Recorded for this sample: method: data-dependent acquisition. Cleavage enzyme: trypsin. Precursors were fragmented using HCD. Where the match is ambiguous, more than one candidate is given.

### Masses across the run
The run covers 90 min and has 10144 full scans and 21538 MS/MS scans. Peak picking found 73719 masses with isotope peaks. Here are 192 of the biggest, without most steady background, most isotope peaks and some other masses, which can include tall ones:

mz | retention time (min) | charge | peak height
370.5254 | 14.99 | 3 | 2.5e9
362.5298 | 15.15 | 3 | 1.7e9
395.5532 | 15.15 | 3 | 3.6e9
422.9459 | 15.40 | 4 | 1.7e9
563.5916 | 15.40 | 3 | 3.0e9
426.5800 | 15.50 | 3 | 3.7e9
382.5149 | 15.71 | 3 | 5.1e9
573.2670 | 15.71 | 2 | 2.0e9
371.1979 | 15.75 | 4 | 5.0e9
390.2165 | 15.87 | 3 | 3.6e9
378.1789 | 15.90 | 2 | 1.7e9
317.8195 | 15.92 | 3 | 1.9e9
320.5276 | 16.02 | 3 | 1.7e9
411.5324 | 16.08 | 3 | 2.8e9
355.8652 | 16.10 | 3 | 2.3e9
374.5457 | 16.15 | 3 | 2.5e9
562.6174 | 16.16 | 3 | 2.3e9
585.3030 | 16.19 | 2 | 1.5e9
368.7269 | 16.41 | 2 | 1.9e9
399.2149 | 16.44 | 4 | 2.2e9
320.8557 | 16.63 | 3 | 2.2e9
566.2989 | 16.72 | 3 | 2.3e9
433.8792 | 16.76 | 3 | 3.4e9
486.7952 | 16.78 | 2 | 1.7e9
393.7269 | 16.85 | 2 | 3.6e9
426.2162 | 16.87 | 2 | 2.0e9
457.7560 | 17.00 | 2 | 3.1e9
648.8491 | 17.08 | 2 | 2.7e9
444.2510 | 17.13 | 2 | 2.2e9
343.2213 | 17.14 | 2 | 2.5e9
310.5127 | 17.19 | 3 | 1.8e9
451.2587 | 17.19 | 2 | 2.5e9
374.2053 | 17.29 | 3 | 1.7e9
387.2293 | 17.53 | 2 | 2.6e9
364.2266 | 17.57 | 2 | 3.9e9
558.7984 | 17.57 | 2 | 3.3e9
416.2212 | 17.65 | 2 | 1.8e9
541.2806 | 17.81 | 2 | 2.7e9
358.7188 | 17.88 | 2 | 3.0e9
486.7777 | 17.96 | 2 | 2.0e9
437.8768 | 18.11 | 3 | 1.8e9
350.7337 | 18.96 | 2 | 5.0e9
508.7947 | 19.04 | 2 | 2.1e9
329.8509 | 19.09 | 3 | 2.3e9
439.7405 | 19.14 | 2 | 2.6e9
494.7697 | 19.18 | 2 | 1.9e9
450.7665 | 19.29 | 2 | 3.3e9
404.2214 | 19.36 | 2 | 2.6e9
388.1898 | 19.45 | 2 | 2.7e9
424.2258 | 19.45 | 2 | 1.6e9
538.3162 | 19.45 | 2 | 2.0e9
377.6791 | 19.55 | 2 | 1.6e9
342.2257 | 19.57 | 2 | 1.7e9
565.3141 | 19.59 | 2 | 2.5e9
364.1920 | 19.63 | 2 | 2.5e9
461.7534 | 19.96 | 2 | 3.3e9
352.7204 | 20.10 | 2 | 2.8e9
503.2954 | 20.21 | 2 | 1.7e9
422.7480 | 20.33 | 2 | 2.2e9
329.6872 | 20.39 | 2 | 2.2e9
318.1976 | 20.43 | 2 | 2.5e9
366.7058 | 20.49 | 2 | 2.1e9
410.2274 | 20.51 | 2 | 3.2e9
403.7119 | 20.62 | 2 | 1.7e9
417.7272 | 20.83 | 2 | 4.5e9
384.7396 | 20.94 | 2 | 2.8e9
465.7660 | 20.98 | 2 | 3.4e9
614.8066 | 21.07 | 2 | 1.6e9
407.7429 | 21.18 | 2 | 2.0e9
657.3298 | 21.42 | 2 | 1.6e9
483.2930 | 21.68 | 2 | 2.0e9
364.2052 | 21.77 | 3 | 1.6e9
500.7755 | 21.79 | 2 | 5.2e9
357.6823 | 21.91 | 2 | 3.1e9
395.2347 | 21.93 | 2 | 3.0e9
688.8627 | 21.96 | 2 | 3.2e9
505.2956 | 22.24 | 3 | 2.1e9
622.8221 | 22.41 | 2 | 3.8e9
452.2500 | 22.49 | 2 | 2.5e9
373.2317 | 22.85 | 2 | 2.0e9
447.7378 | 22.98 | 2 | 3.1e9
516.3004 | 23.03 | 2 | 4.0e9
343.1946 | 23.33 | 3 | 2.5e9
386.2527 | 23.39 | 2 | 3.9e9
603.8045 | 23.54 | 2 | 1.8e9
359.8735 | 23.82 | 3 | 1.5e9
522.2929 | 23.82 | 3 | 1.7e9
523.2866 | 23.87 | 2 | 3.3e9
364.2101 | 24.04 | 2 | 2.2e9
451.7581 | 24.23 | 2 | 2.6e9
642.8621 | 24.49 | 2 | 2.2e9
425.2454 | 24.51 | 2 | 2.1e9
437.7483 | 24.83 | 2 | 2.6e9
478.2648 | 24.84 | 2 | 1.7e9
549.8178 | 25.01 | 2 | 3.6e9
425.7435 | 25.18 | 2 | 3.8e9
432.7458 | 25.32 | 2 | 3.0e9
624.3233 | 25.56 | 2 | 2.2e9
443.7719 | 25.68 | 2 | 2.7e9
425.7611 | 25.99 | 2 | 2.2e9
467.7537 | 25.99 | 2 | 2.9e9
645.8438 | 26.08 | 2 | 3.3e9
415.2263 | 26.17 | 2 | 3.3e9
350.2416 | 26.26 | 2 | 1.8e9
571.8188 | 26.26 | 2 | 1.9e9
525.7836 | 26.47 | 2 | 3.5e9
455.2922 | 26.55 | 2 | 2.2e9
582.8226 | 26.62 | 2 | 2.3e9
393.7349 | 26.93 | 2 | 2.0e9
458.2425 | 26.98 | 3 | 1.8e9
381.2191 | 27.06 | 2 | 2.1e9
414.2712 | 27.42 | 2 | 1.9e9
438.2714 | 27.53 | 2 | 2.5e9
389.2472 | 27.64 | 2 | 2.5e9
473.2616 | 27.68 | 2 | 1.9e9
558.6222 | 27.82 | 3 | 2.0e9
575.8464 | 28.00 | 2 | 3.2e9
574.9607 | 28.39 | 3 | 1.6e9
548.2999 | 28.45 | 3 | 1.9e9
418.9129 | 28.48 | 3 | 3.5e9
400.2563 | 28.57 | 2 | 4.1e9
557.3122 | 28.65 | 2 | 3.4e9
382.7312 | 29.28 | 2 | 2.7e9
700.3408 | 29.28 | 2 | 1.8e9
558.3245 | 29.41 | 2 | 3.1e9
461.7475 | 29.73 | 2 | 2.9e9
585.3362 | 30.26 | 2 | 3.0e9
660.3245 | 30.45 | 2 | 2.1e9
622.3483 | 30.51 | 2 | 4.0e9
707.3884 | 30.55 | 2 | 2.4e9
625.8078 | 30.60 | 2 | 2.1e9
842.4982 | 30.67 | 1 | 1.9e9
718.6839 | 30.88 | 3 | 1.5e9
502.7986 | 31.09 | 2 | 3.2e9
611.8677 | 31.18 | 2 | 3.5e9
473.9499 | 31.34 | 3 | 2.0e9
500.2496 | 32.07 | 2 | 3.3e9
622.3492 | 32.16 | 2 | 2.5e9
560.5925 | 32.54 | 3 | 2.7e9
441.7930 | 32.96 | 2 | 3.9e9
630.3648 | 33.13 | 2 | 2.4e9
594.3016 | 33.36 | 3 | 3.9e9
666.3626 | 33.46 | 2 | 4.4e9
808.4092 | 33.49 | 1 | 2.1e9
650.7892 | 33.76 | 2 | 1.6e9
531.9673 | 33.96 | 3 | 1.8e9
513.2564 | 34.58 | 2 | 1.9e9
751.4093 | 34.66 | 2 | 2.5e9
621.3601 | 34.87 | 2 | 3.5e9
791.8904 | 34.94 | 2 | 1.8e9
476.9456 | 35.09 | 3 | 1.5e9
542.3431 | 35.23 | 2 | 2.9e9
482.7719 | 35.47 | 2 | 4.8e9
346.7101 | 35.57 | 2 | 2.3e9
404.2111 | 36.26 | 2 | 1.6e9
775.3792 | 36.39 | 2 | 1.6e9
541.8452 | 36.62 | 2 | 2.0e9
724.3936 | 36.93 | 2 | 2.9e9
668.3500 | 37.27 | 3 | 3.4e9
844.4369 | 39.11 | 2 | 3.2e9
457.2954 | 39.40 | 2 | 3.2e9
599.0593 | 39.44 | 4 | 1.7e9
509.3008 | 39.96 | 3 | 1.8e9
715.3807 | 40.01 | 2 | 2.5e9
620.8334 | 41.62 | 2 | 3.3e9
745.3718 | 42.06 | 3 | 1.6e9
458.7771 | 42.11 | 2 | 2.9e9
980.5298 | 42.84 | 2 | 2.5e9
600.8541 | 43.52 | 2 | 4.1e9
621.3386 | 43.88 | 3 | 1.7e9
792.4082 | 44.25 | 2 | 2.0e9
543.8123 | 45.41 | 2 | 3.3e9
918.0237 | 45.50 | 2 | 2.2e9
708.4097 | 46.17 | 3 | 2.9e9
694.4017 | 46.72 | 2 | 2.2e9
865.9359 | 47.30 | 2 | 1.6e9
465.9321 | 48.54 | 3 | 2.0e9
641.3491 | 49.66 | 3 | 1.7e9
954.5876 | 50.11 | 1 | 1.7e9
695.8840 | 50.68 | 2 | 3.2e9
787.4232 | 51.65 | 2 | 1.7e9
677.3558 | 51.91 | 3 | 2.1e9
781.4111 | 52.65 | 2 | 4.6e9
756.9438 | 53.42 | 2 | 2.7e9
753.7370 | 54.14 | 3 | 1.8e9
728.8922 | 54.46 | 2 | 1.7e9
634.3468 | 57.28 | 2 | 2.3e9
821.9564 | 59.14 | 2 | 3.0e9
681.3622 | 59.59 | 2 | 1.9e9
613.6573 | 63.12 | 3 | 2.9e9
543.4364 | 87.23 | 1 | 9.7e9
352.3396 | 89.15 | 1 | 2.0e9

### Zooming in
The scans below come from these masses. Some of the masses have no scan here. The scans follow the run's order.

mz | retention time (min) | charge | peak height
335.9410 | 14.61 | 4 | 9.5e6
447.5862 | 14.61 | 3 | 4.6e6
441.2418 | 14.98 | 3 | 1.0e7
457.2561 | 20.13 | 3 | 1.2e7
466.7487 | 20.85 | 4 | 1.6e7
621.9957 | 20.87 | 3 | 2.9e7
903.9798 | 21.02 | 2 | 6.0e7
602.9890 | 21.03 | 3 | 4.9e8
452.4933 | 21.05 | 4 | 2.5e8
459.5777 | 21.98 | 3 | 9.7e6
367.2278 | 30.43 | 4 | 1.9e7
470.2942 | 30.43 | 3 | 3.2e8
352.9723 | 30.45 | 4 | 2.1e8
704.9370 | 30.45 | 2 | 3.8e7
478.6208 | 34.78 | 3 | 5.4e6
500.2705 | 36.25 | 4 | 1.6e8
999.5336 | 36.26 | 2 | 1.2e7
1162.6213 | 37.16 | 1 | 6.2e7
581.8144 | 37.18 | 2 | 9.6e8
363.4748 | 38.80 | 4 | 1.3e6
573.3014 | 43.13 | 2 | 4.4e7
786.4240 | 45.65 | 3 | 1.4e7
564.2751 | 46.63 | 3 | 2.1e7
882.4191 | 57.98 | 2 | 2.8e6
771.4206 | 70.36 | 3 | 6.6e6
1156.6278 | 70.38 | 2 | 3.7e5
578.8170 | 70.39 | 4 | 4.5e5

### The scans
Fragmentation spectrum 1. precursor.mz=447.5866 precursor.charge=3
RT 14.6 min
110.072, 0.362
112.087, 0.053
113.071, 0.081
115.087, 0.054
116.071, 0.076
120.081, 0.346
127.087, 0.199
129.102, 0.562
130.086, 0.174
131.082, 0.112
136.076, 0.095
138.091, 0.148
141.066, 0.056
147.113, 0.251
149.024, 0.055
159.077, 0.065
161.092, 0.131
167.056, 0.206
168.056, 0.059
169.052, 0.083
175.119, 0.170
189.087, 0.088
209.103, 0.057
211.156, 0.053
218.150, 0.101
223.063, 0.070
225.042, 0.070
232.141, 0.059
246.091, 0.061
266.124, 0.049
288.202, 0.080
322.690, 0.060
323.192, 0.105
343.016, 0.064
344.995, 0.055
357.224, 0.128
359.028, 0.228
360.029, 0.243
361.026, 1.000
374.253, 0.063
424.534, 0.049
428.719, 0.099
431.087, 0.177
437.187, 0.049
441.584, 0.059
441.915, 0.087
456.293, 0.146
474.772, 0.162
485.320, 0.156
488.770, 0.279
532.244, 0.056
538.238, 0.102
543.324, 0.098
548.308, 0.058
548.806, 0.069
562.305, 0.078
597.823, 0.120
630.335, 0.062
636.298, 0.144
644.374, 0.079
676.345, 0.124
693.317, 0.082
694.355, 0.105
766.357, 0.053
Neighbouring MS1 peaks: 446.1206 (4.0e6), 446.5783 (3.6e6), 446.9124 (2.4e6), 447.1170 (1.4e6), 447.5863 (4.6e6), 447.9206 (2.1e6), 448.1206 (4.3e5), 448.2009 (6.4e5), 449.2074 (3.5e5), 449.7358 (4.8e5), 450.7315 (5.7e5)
Sequence: RVTKPEAGHFAK (confident)
Annotated peaks: 129.102 = y1-18, 110.072 = H immonium, 120.081 = b2-17^2, 488.770 = b9^2, 147.113 = y1, 130.086 = y1-17, 485.320 = b4, 357.224 = b3, 597.823 = b11^2, 218.150 = y2, 428.719 = y8^2, 441.915 = parent-17^3, 562.305 = b10^2, 630.335 = y6, 441.584 = parent-18^3, 112.087 = R-17 immonium, 266.124 = internal AGH

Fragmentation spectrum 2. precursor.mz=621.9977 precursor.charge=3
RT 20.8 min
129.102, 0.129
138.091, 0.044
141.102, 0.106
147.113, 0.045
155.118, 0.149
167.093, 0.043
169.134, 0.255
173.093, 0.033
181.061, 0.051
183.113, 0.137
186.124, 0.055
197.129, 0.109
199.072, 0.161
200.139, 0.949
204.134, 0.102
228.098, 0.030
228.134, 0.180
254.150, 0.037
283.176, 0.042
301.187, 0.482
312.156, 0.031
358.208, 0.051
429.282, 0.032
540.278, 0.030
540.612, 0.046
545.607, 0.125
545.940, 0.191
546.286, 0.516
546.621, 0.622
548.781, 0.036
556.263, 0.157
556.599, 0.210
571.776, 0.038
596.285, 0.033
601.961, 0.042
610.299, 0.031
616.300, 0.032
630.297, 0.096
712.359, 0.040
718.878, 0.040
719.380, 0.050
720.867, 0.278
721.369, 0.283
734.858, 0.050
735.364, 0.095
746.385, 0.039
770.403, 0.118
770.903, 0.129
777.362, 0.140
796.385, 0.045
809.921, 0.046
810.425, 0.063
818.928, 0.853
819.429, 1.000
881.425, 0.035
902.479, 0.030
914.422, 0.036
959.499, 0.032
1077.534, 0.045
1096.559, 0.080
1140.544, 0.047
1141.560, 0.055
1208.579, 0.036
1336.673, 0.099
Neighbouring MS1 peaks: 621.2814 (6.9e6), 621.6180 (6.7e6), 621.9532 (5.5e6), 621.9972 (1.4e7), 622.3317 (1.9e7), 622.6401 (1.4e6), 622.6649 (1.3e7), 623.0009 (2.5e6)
Sequence: NIPVGSTVHNVEM[Carbamidomethyl]KPGK (possible); NIPVGSTVHNVE[Carbamidomethyl]MKPGK (unlikely)
The peaks do not settle the modification site.
Annotated peaks for the leading candidate: 819.429 = y15^2 isotope, 200.139 = a2, 818.928 = y15^2, 546.621 = y15^3 isotope, 546.286 = y15^3, 301.187 = y3, 721.369 = y13^2 isotope, 720.867 = y13^2, 228.134 = b2, 770.903 = y14^2 isotope, 129.102 = y1-18, 770.403 = y14^2, 204.134 = y2, 1096.559 = y9, 810.425 = y15-18^2 isotope, 186.124 = y2-18, 809.921 = y15-18^2, 147.113 = y1, 283.176 = y3-18, 712.359 = y13-17^2, 746.385 = y6, 254.150 = internal PVG, 548.781 = y9^2, 429.282 = y4, 959.499 = y8

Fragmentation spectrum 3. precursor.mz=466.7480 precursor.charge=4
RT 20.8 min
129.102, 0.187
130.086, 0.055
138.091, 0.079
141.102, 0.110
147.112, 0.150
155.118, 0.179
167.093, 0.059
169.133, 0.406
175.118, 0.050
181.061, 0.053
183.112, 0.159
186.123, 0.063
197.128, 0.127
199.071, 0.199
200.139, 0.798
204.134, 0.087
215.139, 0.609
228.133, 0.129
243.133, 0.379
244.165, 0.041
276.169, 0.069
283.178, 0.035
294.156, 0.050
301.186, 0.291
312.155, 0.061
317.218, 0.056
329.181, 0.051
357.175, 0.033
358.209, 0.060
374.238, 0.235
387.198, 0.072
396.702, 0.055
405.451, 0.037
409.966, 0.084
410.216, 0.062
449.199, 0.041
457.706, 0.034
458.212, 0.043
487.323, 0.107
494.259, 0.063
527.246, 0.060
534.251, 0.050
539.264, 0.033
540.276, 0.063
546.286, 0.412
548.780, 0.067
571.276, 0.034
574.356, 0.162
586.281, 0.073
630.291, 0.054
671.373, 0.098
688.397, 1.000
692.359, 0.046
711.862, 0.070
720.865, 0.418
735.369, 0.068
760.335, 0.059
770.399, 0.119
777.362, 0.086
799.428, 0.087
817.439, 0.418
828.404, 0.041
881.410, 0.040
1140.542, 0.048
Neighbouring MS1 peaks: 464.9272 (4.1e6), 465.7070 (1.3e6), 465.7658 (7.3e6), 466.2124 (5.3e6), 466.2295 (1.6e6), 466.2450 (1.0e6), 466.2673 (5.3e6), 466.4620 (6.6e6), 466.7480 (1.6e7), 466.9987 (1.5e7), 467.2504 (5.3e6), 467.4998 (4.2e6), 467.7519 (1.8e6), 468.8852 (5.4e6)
Sequence: NIPVGSTVHNVEM[Carbamidomethyl]KPGK (possible); NIPVGSTVH[Carbamidomethyl]NVEMKPGK (unlikely); NIPVGSTVHNVEMK[Carbamidomethyl]PGK (unlikely); NIPVGSTVHNVE[Carbamidomethyl]MKPGK (unlikely)
The peaks do not settle the modification site.
Annotated peaks for the leading candidate: 200.139 = a2, 720.865 = y13^2, 546.286 = y15^3, 301.186 = y3, 129.102 = y1-18, 147.112 = y1, 228.133 = b2, 770.399 = y14^2, 204.134 = y2, 409.966 = y15^4, 711.862 = y13-18^2, 548.780 = y9^2, 186.123 = y2-18, 410.216 = y15^4 isotope, 130.086 = y1-17, 692.359 = y12^2, 283.178 = y3-18

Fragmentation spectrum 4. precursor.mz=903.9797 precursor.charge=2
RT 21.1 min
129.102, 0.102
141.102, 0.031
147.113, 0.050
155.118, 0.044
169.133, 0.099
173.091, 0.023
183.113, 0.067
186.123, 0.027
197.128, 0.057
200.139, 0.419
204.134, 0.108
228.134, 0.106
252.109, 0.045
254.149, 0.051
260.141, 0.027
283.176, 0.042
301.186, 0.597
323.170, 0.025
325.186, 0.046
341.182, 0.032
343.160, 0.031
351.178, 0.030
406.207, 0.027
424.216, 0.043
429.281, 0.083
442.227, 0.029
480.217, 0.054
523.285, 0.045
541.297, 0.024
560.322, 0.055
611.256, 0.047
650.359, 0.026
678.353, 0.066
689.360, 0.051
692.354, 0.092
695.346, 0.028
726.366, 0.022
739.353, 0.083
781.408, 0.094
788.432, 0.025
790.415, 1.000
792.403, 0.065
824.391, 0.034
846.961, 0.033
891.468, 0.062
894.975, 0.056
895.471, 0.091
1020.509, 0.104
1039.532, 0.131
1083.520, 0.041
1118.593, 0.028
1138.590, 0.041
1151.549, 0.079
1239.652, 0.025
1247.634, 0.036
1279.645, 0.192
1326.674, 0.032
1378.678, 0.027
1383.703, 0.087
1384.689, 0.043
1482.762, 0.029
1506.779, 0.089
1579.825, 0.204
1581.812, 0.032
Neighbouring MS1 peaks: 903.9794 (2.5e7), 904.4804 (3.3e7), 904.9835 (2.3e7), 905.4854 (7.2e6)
Sequence: NIPVGSTVHNVEMKPGK (confident)
Annotated peaks: 790.415 = y15^2, 301.186 = y3, 200.139 = a2, 1579.825 = y15, 1039.532 = y9, 204.134 = y2, 228.134 = b2, 129.102 = y1-18, 169.133 = internal PV-28, 781.408 = y15-18^2, 692.354 = y13^2, 895.471 = parent-17^2, 1506.779 = b14, 1383.703 = y13, 429.281 = y4, 197.128 = internal PV, 894.975 = parent-18^2, 560.322 = y5, 480.217 = internal HNVE, 689.360 = y6, 254.149 = internal PVG, 147.113 = y1, 325.186 = b3, 252.109 = internal HN, 283.176 = y3-18, 1247.634 = b12, 846.961 = y16^2, 1326.674 = y12, 341.182 = internal PVGS, 343.160 = internal NVE, 351.178 = internal VHN, 1482.762 = y14, 442.227 = internal PVGST, 1118.593 = b11, 260.141 = internal MK, 186.123 = y2-18, 1378.678 = b13, 1239.652 = y11, 788.432 = y7, 541.297 = internal PVGSTV

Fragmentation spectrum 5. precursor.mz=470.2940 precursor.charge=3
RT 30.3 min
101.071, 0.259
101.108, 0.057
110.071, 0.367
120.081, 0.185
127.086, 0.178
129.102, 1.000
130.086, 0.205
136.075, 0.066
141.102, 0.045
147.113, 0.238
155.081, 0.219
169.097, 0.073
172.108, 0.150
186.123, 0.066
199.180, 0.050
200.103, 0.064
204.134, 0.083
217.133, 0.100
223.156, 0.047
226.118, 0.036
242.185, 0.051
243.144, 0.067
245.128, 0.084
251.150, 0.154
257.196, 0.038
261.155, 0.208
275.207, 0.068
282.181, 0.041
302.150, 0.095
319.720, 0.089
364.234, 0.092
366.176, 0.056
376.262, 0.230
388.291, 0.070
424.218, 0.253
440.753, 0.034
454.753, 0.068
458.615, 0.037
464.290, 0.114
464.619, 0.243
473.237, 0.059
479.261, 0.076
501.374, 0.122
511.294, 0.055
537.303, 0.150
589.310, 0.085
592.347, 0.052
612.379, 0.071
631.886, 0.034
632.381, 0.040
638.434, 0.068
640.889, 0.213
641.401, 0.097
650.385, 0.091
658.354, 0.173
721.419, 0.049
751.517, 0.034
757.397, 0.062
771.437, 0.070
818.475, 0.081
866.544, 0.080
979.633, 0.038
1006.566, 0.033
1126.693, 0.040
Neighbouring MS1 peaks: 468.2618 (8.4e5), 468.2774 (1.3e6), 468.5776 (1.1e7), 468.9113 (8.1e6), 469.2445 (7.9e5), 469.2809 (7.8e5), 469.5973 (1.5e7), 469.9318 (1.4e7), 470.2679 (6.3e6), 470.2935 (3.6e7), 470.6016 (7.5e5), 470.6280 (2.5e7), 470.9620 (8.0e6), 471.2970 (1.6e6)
Sequence: KGPFIDLHLLKK (confident)
Annotated peaks: 129.102 = y1-18, 110.071 = H immonium, 464.619 = parent-17^3, 147.113 = y1, 376.262 = y6^2, 155.081 = internal GP, 640.889 = y11^2, 130.086 = y1-17, 120.081 = F immonium, 127.086 = internal GP-28, 658.354 = b6, 251.150 = internal LH, 501.374 = y4, 464.290 = parent-18^3, 217.133 = internal PF-28, 302.150 = internal GPF, 364.234 = internal LHL, 319.720 = y5^2, 245.128 = internal PF, 866.544 = y7, 479.261 = internal IDLH, 169.097 = b2-17, 612.379 = y10^2, 771.437 = b7, 388.291 = y3, 638.434 = y5, 275.207 = y2, 454.753 = b8^2, 186.123 = b2, 473.237 = internal PFID, 101.108 = a1, 366.176 = internal DLH, 511.294 = b9^2, 242.185 = internal LK, 223.156 = internal LH-28, 1126.693 = y9, 632.381 = y11-17^2, 979.633 = y8, 257.196 = y2-18, 631.886 = b11^2, 751.517 = y6

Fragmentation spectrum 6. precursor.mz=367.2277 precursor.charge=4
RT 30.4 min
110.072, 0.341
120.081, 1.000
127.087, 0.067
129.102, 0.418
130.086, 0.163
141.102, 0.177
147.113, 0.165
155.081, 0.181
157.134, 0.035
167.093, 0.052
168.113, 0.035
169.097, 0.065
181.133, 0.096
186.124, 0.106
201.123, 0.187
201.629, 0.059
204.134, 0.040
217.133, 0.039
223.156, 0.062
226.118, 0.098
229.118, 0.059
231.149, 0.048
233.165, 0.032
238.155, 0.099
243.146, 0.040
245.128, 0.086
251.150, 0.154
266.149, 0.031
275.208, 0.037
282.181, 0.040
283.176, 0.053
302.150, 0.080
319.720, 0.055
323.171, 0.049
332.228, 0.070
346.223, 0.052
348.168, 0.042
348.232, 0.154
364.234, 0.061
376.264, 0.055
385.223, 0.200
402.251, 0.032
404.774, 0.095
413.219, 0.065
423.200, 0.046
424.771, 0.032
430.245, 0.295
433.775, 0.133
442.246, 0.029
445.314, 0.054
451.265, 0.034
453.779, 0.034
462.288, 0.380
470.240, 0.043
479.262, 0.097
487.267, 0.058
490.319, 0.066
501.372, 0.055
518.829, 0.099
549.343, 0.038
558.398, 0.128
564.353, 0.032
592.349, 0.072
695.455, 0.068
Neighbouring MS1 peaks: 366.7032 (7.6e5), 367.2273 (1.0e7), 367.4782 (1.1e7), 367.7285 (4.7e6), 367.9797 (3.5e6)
Sequence: unassigned

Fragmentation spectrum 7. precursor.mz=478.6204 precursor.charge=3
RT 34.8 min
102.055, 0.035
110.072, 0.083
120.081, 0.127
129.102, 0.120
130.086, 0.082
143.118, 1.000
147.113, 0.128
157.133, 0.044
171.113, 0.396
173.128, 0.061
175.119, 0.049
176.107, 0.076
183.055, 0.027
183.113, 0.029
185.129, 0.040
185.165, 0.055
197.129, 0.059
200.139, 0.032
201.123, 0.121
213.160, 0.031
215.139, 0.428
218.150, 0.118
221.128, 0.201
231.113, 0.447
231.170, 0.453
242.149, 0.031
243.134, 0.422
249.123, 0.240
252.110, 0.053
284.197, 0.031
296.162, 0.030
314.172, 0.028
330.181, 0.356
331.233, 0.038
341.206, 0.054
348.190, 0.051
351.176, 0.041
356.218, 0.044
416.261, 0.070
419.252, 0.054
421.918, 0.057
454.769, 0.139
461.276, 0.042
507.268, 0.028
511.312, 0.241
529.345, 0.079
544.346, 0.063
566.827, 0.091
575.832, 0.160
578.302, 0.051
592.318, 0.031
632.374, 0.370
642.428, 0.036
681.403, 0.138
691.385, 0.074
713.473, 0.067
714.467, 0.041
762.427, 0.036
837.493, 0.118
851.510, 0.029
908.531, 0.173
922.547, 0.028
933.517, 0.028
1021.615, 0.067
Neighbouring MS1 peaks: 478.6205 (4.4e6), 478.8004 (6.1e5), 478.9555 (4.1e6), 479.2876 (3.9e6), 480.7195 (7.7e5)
Sequence: AVLEVAGIHNVLAK (confident)
Annotated peaks: 143.118 = a2, 171.113 = b2, 632.374 = y12^2, 511.312 = y10^2, 575.832 = y11^2, 681.403 = y6, 147.113 = y1, 201.123 = y2-17, 129.102 = y1-18, 218.150 = y2, 566.827 = y11-18^2, 110.072 = H immonium, 130.086 = y1-17, 1021.615 = y10, 544.346 = y5, 421.918 = y12^3, 185.165 = internal VL-28, 341.206 = y6^2, 252.110 = internal HN, 157.133 = internal LA-28, 351.176 = internal HNV, 185.129 = internal LA, 331.233 = y3, 102.055 = E immonium, 200.139 = y2-18, 284.197 = b3, 213.160 = internal VL, 242.149 = internal AGI, 851.510 = y8, 922.547 = y9
Another precursor seems to contribute: EIALILQR, charge 2, m/z 478.30; its peaks: 175.119 = y1, 243.134 = b2, 314.172 = b3, 416.261 = y3, 529.345 = y4, 642.428 = y5

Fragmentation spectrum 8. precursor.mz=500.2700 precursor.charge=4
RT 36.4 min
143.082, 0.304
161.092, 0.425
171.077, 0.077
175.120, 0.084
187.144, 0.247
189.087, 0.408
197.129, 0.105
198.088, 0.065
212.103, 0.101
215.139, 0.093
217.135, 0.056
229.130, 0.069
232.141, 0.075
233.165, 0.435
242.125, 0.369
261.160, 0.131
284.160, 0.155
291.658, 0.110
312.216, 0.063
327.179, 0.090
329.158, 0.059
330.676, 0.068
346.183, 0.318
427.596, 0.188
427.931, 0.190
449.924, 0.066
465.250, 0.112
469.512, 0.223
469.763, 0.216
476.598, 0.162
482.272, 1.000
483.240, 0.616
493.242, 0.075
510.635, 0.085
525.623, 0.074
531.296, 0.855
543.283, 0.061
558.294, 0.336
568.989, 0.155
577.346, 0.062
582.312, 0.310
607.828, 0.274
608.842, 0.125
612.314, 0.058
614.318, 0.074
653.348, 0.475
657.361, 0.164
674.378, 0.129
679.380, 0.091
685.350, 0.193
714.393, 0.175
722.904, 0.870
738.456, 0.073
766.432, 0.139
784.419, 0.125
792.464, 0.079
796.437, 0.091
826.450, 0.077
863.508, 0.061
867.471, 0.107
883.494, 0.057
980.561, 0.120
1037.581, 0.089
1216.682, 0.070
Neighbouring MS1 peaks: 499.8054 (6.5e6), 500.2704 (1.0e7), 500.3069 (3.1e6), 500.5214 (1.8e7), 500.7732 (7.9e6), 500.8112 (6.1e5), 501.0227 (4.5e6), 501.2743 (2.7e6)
Sequence: KGDEIAAVVLQVDAERER (probable)
Annotated peaks: 558.294 = y9^2, 607.828 = y10^2, 685.350 = b7, 657.361 = y11^2, 784.419 = b8, 175.120 = y1, 493.242 = y8-17^2, 614.318 = b6, 330.676 = y5^2, 543.283 = b5, 883.494 = b9

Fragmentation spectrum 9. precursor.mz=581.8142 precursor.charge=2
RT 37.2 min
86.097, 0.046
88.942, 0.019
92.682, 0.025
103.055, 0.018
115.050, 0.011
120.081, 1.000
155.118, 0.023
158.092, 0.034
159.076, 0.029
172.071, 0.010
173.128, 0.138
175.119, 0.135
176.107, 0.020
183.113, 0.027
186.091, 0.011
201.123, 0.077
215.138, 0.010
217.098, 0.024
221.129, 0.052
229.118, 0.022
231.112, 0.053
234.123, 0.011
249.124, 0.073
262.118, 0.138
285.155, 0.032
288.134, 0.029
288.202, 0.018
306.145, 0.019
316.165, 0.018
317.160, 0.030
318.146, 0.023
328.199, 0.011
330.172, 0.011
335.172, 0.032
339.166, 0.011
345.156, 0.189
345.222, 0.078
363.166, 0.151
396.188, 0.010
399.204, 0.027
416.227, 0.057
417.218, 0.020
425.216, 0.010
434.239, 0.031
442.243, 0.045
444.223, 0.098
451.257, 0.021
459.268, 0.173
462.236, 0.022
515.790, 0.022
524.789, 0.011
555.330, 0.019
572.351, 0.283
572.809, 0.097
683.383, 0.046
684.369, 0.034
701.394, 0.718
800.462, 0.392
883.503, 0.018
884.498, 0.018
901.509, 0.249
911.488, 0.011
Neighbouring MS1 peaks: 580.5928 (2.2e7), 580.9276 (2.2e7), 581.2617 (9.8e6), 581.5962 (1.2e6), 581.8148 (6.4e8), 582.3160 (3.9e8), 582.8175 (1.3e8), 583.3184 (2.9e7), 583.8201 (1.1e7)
Sequence: GGFTVELNGIR (confident)
Annotated peaks: 120.081 = F immonium, 701.394 = y6, 800.462 = y7, 572.351 = y5, 901.509 = y8, 345.156 = b4-18, 459.268 = y4, 363.166 = b4, 262.118 = b3, 173.128 = internal TV-28, 175.119 = y1, 444.223 = b5-18, 572.809 = parent-18^2, 345.222 = y3, 201.123 = internal TV, 249.124 = internal FT, 231.112 = internal FT-18, 221.129 = internal FT-28, 86.097 = L/I immonium, 683.383 = y6-18, 442.243 = y4-17, 684.369 = y6-17, 158.092 = y1-17, 335.172 = a4, 285.155 = internal LNG, 434.239 = a5, 288.134 = internal GFT-18, 183.113 = internal TV-18, 462.236 = b5, 229.118 = internal VE, 515.790 = y9-18^2, 451.257 = y8^2, 306.145 = internal GFT, 288.202 = y2, 883.503 = y8-18, 524.789 = y9^2, 328.199 = y3-17, 234.123 = a3, 115.050 = b2, 172.071 = internal NG

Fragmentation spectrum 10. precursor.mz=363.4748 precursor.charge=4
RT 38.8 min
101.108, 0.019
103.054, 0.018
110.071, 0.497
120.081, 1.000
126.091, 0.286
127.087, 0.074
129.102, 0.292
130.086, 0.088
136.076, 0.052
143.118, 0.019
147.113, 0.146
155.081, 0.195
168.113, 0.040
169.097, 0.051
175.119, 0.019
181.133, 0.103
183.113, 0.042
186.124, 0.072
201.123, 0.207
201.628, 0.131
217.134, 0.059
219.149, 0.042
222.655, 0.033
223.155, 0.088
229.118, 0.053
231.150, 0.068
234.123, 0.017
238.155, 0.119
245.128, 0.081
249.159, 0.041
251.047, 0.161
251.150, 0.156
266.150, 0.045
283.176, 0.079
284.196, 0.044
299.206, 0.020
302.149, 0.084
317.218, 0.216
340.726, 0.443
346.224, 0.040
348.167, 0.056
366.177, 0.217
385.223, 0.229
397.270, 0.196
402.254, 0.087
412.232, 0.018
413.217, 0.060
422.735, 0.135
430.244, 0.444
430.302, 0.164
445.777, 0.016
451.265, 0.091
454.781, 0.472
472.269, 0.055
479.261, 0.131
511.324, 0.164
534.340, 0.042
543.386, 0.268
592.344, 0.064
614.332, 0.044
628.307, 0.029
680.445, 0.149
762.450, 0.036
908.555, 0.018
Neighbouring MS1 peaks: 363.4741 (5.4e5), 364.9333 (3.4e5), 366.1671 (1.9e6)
Against scan 5, the neutral mass is about 42.01 Da heavier. Recurring here: scan 5's b2 and y1. Moved by the same mass, divided by the ion's charge: scan 5's y2 to 317.218, y3 to 430.302, y4 to 543.386, y5 to 680.445, y5^2 to 340.726.
Sequence: KGPFIDLHLLK[Acetyl]K (probable)
Annotated peaks: 120.081 = F immonium, 110.071 = H immonium, 454.781 = y7^2, 430.244 = b4, 340.726 = y5^2, 129.102 = y1-18, 126.091 = K(ac)-17 immonium, 543.386 = y4, 366.177 = internal DLH, 317.218 = y2, 201.123 = internal ID-28, 397.270 = y6^2, 155.081 = internal GP, 430.302 = y3, 511.324 = y8^2, 251.150 = internal LH, 680.445 = y5, 147.113 = y1, 479.261 = internal IDLH, 223.155 = internal LH-28, 130.086 = y1-17, 302.149 = internal GPF, 245.128 = internal PF, 283.176 = b3, 127.087 = internal GP-28, 186.124 = b2, 413.217 = b4-17, 217.134 = internal PF-28, 229.118 = internal ID, 169.097 = b2-17, 266.150 = b3-17, 284.196 = internal LK[Acetyl], 534.340 = internal HLLK[Acetyl], 168.113 = b2-18, 299.206 = y2-18, 143.118 = K(ac) immonium, 101.108 = a1, 908.555 = y7, 412.232 = b4-18, 445.777 = y7-18^2

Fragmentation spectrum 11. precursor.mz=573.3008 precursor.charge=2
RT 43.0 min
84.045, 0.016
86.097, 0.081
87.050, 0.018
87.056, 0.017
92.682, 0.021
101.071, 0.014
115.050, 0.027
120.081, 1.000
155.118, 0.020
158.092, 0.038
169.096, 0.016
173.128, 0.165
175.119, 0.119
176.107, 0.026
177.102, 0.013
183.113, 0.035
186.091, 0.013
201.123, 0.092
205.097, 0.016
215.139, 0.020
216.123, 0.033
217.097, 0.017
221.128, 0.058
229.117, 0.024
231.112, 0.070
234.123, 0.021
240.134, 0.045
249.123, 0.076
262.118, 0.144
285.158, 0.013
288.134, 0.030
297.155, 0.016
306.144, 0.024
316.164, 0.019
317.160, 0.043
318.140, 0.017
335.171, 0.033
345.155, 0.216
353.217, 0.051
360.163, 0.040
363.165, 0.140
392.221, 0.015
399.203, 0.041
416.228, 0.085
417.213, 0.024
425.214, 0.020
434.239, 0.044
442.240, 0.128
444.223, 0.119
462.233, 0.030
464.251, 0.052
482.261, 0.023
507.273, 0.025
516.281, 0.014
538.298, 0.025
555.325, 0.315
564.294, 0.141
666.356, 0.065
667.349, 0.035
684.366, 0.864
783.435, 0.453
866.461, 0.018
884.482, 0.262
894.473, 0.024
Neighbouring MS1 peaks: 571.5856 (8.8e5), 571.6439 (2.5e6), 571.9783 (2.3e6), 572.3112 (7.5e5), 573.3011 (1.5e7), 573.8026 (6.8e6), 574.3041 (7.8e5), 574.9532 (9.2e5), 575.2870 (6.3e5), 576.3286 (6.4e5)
Against scan 9, this peptide measures about 17.03 Da lighter. The peaks in common include scan 9's b2, b3, b4, b5 and y1. Shifted by that mass: scan 9's y4 to 442.240, y5 to 555.325, y6 to 684.366, y7 to 783.435, y8 to 884.482.
Sequence: GGFTVELN[Ammonia-loss]GIR (likely)
Annotated peaks: 120.081 = F immonium, 684.366 = y6, 783.435 = y7, 555.325 = y5, 884.482 = y8, 345.155 = b4-18, 173.128 = internal TV-28, 262.118 = b3, 564.294 = parent-18^2, 363.165 = b4, 442.240 = y4, 175.119 = y1, 444.223 = b5-18, 201.123 = internal TV, 86.097 = L/I immonium, 249.123 = internal FT, 231.112 = internal FT-18, 666.356 = y6-18, 221.128 = internal FT-28, 434.239 = a5, 158.092 = y1-17, 183.113 = internal TV-18, 335.171 = a4, 288.134 = internal GFT-18, 462.233 = b5, 115.050 = b2, 507.273 = y9-18^2, 538.298 = y5-17, 229.117 = internal VE, 306.144 = internal GFT, 234.123 = a3, 425.214 = y4-17, 87.056 = a2, 84.045 = E-18 immonium, 205.097 = internal GF, 392.221 = y7^2, 516.281 = y9^2, 177.102 = internal GF-28

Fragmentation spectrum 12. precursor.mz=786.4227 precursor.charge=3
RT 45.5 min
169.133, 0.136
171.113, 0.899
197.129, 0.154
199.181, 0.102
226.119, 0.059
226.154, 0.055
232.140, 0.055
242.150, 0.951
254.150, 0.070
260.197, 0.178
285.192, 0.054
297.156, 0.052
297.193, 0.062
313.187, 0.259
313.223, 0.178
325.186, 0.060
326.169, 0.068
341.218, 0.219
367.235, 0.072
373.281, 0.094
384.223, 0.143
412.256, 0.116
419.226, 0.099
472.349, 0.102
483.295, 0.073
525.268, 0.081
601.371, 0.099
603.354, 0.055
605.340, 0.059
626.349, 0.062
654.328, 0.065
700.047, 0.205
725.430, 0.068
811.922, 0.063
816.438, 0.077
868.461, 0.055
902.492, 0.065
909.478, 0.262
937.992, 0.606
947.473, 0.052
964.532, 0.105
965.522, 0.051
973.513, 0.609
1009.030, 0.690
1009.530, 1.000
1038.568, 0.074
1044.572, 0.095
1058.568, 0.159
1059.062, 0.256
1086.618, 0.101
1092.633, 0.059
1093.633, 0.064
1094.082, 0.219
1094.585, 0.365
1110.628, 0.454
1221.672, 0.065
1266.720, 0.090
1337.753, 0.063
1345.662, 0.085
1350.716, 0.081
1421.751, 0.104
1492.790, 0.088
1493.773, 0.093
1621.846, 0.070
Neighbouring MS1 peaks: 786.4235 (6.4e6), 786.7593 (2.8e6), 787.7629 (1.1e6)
Sequence: AVAVAAGPVEAAEEKTEFDVILK (confident)
Annotated peaks: 1009.530 = y19^2 isotope, 242.150 = b3, 171.113 = b2, 1009.030 = y19^2, 973.513 = y18^2, 937.992 = y17^2, 1094.585 = y21^2 isotope, 909.478 = y16^2, 313.187 = internal AVAA, 1059.062 = y20^2 isotope, 341.218 = b4, 1094.082 = y21^2, 260.197 = y2, 313.223 = a4, 1058.568 = y20^2, 197.129 = internal PV, 169.133 = internal PV-28, 412.256 = b5, 964.532 = y8, 1421.751 = y12, 472.349 = y4, 373.281 = y3, 1492.790 = y13, 1350.716 = y11, 483.295 = b6, 1621.846 = y14, 254.150 = internal GPV, 326.169 = internal PVE, 1221.672 = y10, 1093.633 = y9 isotope, 325.186 = internal AGPV, 1092.633 = y9, 226.119 = internal AGP, 297.156 = internal AAGP

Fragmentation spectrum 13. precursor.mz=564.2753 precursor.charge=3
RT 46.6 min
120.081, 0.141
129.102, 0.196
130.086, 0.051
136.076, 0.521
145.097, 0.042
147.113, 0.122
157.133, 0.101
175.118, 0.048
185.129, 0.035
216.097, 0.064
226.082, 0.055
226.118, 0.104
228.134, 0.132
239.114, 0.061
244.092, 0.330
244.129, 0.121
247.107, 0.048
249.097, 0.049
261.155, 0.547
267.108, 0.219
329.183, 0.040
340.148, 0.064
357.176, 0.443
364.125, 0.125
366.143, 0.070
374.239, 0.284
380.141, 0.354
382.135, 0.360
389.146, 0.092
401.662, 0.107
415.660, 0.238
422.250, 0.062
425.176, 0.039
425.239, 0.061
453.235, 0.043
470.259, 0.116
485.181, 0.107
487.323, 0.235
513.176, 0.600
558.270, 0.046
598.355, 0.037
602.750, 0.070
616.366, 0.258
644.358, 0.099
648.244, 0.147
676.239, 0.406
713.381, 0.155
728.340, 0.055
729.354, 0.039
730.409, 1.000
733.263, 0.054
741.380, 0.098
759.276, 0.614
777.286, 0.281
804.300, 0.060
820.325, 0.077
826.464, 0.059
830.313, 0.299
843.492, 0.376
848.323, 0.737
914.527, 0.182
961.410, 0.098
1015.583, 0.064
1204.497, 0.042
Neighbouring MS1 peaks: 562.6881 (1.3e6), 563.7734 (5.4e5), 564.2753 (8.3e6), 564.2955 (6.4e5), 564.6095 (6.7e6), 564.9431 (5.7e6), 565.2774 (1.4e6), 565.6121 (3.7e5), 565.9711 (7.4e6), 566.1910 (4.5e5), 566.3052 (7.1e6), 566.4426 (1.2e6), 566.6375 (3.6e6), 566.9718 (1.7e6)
Sequence: HEDMYTAINELINK (confident)
Annotated peaks: 730.409 = y6, 848.323 = b7, 759.276 = b6-18, 513.176 = b4, 261.155 = y2, 136.076 = Y immonium, 357.176 = internal INE, 676.239 = b5, 843.492 = y7, 382.135 = b3, 380.141 = b6-18^2, 244.092 = internal NE, 830.313 = b7-18, 374.239 = y3, 777.286 = b6, 616.366 = y5, 415.660 = b7-18^2, 487.323 = y4, 267.108 = b2, 129.102 = y1-18, 914.527 = y8, 713.381 = y6-17, 648.244 = a5, 228.134 = internal IN, 364.125 = b3-18, 147.113 = y1, 244.129 = y2-17, 470.259 = internal INEL, 485.181 = a4, 157.133 = internal AI-28, 961.410 = b8, 389.146 = b6^2, 820.325 = a7, 602.750 = b10^2, 216.097 = internal NE-28, 1015.583 = y9, 422.250 = y7^2, 239.114 = a2, 826.464 = y7-17, 226.082 = internal NE-18, 130.086 = y1-17, 249.097 = b2-18, 558.270 = parent-18^3, 1204.497 = b10, 598.355 = y5-18, 185.129 = internal AI

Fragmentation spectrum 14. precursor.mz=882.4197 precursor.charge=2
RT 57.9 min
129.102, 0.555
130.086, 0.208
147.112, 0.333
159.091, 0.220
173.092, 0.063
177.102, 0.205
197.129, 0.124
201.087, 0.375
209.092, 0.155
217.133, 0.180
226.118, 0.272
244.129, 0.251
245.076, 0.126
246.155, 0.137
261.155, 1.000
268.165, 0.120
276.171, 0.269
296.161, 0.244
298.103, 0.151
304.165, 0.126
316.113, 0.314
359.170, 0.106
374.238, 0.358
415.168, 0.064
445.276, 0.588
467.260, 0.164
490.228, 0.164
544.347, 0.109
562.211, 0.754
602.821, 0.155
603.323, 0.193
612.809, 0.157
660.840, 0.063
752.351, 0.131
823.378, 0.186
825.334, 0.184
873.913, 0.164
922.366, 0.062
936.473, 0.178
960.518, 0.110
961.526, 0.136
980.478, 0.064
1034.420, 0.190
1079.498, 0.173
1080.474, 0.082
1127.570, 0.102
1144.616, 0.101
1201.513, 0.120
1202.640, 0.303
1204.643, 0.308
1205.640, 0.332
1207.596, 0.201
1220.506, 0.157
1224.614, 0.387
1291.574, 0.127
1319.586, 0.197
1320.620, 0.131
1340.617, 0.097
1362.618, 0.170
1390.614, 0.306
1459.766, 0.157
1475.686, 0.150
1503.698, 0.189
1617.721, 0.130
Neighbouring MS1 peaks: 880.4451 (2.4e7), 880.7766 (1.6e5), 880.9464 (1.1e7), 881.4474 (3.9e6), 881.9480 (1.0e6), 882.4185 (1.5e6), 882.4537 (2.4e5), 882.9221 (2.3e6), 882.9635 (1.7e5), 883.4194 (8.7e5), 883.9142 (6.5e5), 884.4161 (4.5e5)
Sequence: no reliable match

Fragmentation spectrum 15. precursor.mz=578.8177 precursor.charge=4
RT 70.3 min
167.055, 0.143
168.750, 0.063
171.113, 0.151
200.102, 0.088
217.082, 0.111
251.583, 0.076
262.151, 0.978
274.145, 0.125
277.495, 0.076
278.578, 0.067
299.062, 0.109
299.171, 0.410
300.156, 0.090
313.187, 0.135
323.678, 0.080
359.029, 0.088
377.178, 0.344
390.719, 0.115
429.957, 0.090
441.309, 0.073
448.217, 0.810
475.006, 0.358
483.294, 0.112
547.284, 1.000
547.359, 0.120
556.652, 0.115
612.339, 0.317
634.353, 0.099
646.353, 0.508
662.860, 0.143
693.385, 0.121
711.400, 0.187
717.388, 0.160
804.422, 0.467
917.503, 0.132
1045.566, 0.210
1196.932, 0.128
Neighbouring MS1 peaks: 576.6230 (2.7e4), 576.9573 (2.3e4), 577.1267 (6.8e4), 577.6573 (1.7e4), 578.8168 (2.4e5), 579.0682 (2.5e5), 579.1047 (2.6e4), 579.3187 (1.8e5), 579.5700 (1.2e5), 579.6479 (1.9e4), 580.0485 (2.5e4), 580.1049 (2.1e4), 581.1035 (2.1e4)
Sequence: QAIVAEVSEVAK[Acetyl]GALSAVVADSR (probable)
Annotated peaks: 547.284 = y5, 262.151 = y2, 448.217 = y4, 646.353 = y6, 804.422 = y8, 299.171 = internal AK[Acetyl]G, 377.178 = y3, 612.339 = b6, 1045.566 = y11, 711.400 = b7, 717.388 = y7, 171.113 = internal VA, 662.860 = b13^2, 313.187 = b3, 917.503 = y9, 274.145 = y5^2, 693.385 = y14^2, 483.294 = b5, 217.082 = internal SE, 634.353 = b12^2, 300.156 = internal VAE, 200.102 = b2, 323.678 = y6^2

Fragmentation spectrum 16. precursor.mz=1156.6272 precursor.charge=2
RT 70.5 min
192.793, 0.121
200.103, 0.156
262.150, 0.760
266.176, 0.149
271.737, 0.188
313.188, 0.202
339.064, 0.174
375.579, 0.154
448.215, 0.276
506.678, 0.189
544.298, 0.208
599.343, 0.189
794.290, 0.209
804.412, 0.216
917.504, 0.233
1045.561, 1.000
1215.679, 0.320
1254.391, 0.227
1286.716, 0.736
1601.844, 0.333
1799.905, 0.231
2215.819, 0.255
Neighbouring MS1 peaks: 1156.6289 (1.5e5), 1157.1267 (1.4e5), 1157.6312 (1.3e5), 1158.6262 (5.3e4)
Sequence: QAIVAEVSEVAK[Acetyl]GALSAVVADSR (possible)
Annotated peaks: 1045.561 = y11, 262.150 = y2, 1286.716 = y13, 1601.844 = y16, 1215.679 = y12, 448.215 = y4, 917.504 = y9, 804.412 = y8, 313.188 = b3, 200.103 = b2

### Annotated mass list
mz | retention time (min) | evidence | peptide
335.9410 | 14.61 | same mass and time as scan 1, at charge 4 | RVTKPEAGHFAK
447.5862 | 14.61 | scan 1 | RVTKPEAGHFAK
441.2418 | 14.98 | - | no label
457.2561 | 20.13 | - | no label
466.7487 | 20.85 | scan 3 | NIPVGSTVHNVEM[Carbamidomethyl]KPGK (only a guess)
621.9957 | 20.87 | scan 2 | NIPVGSTVHNVEM[Carbamidomethyl]KPGK (only a guess)
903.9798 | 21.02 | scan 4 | NIPVGSTVHNVEMKPGK
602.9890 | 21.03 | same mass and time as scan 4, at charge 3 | NIPVGSTVHNVEMKPGK
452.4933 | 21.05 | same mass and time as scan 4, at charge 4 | NIPVGSTVHNVEMKPGK
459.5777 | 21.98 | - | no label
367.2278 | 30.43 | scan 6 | no label
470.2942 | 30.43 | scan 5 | KGPFIDLHLLKK
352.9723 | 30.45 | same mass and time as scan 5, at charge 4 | KGPFIDLHLLKK
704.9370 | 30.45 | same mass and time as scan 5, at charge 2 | KGPFIDLHLLKK
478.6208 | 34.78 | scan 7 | AVLEVAGIHNVLAK
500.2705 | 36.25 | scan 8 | KGDEIAAVVLQVDAERER
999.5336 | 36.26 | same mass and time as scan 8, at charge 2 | KGDEIAAVVLQVDAERER
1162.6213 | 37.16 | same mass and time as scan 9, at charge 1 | GGFTVELNGIR
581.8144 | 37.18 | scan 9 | GGFTVELNGIR
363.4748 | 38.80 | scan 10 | KGPFIDLHLLK[Acetyl]K
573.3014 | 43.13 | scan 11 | GGFTVELN[Ammonia-loss]GIR (uncertain)
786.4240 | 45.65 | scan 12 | AVAVAAGPVEAAEEKTEFDVILK
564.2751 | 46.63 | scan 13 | HEDMYTAINELINK
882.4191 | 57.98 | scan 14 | no label
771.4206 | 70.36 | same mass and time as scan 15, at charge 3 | QAIVAEVSEVAK[Acetyl]GALSAVVADSR
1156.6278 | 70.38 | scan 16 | QAIVAEVSEVAK[Acetyl]GALSAVVADSR (only a guess)
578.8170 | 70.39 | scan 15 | QAIVAEVSEVAK[Acetyl]GALSAVVADSR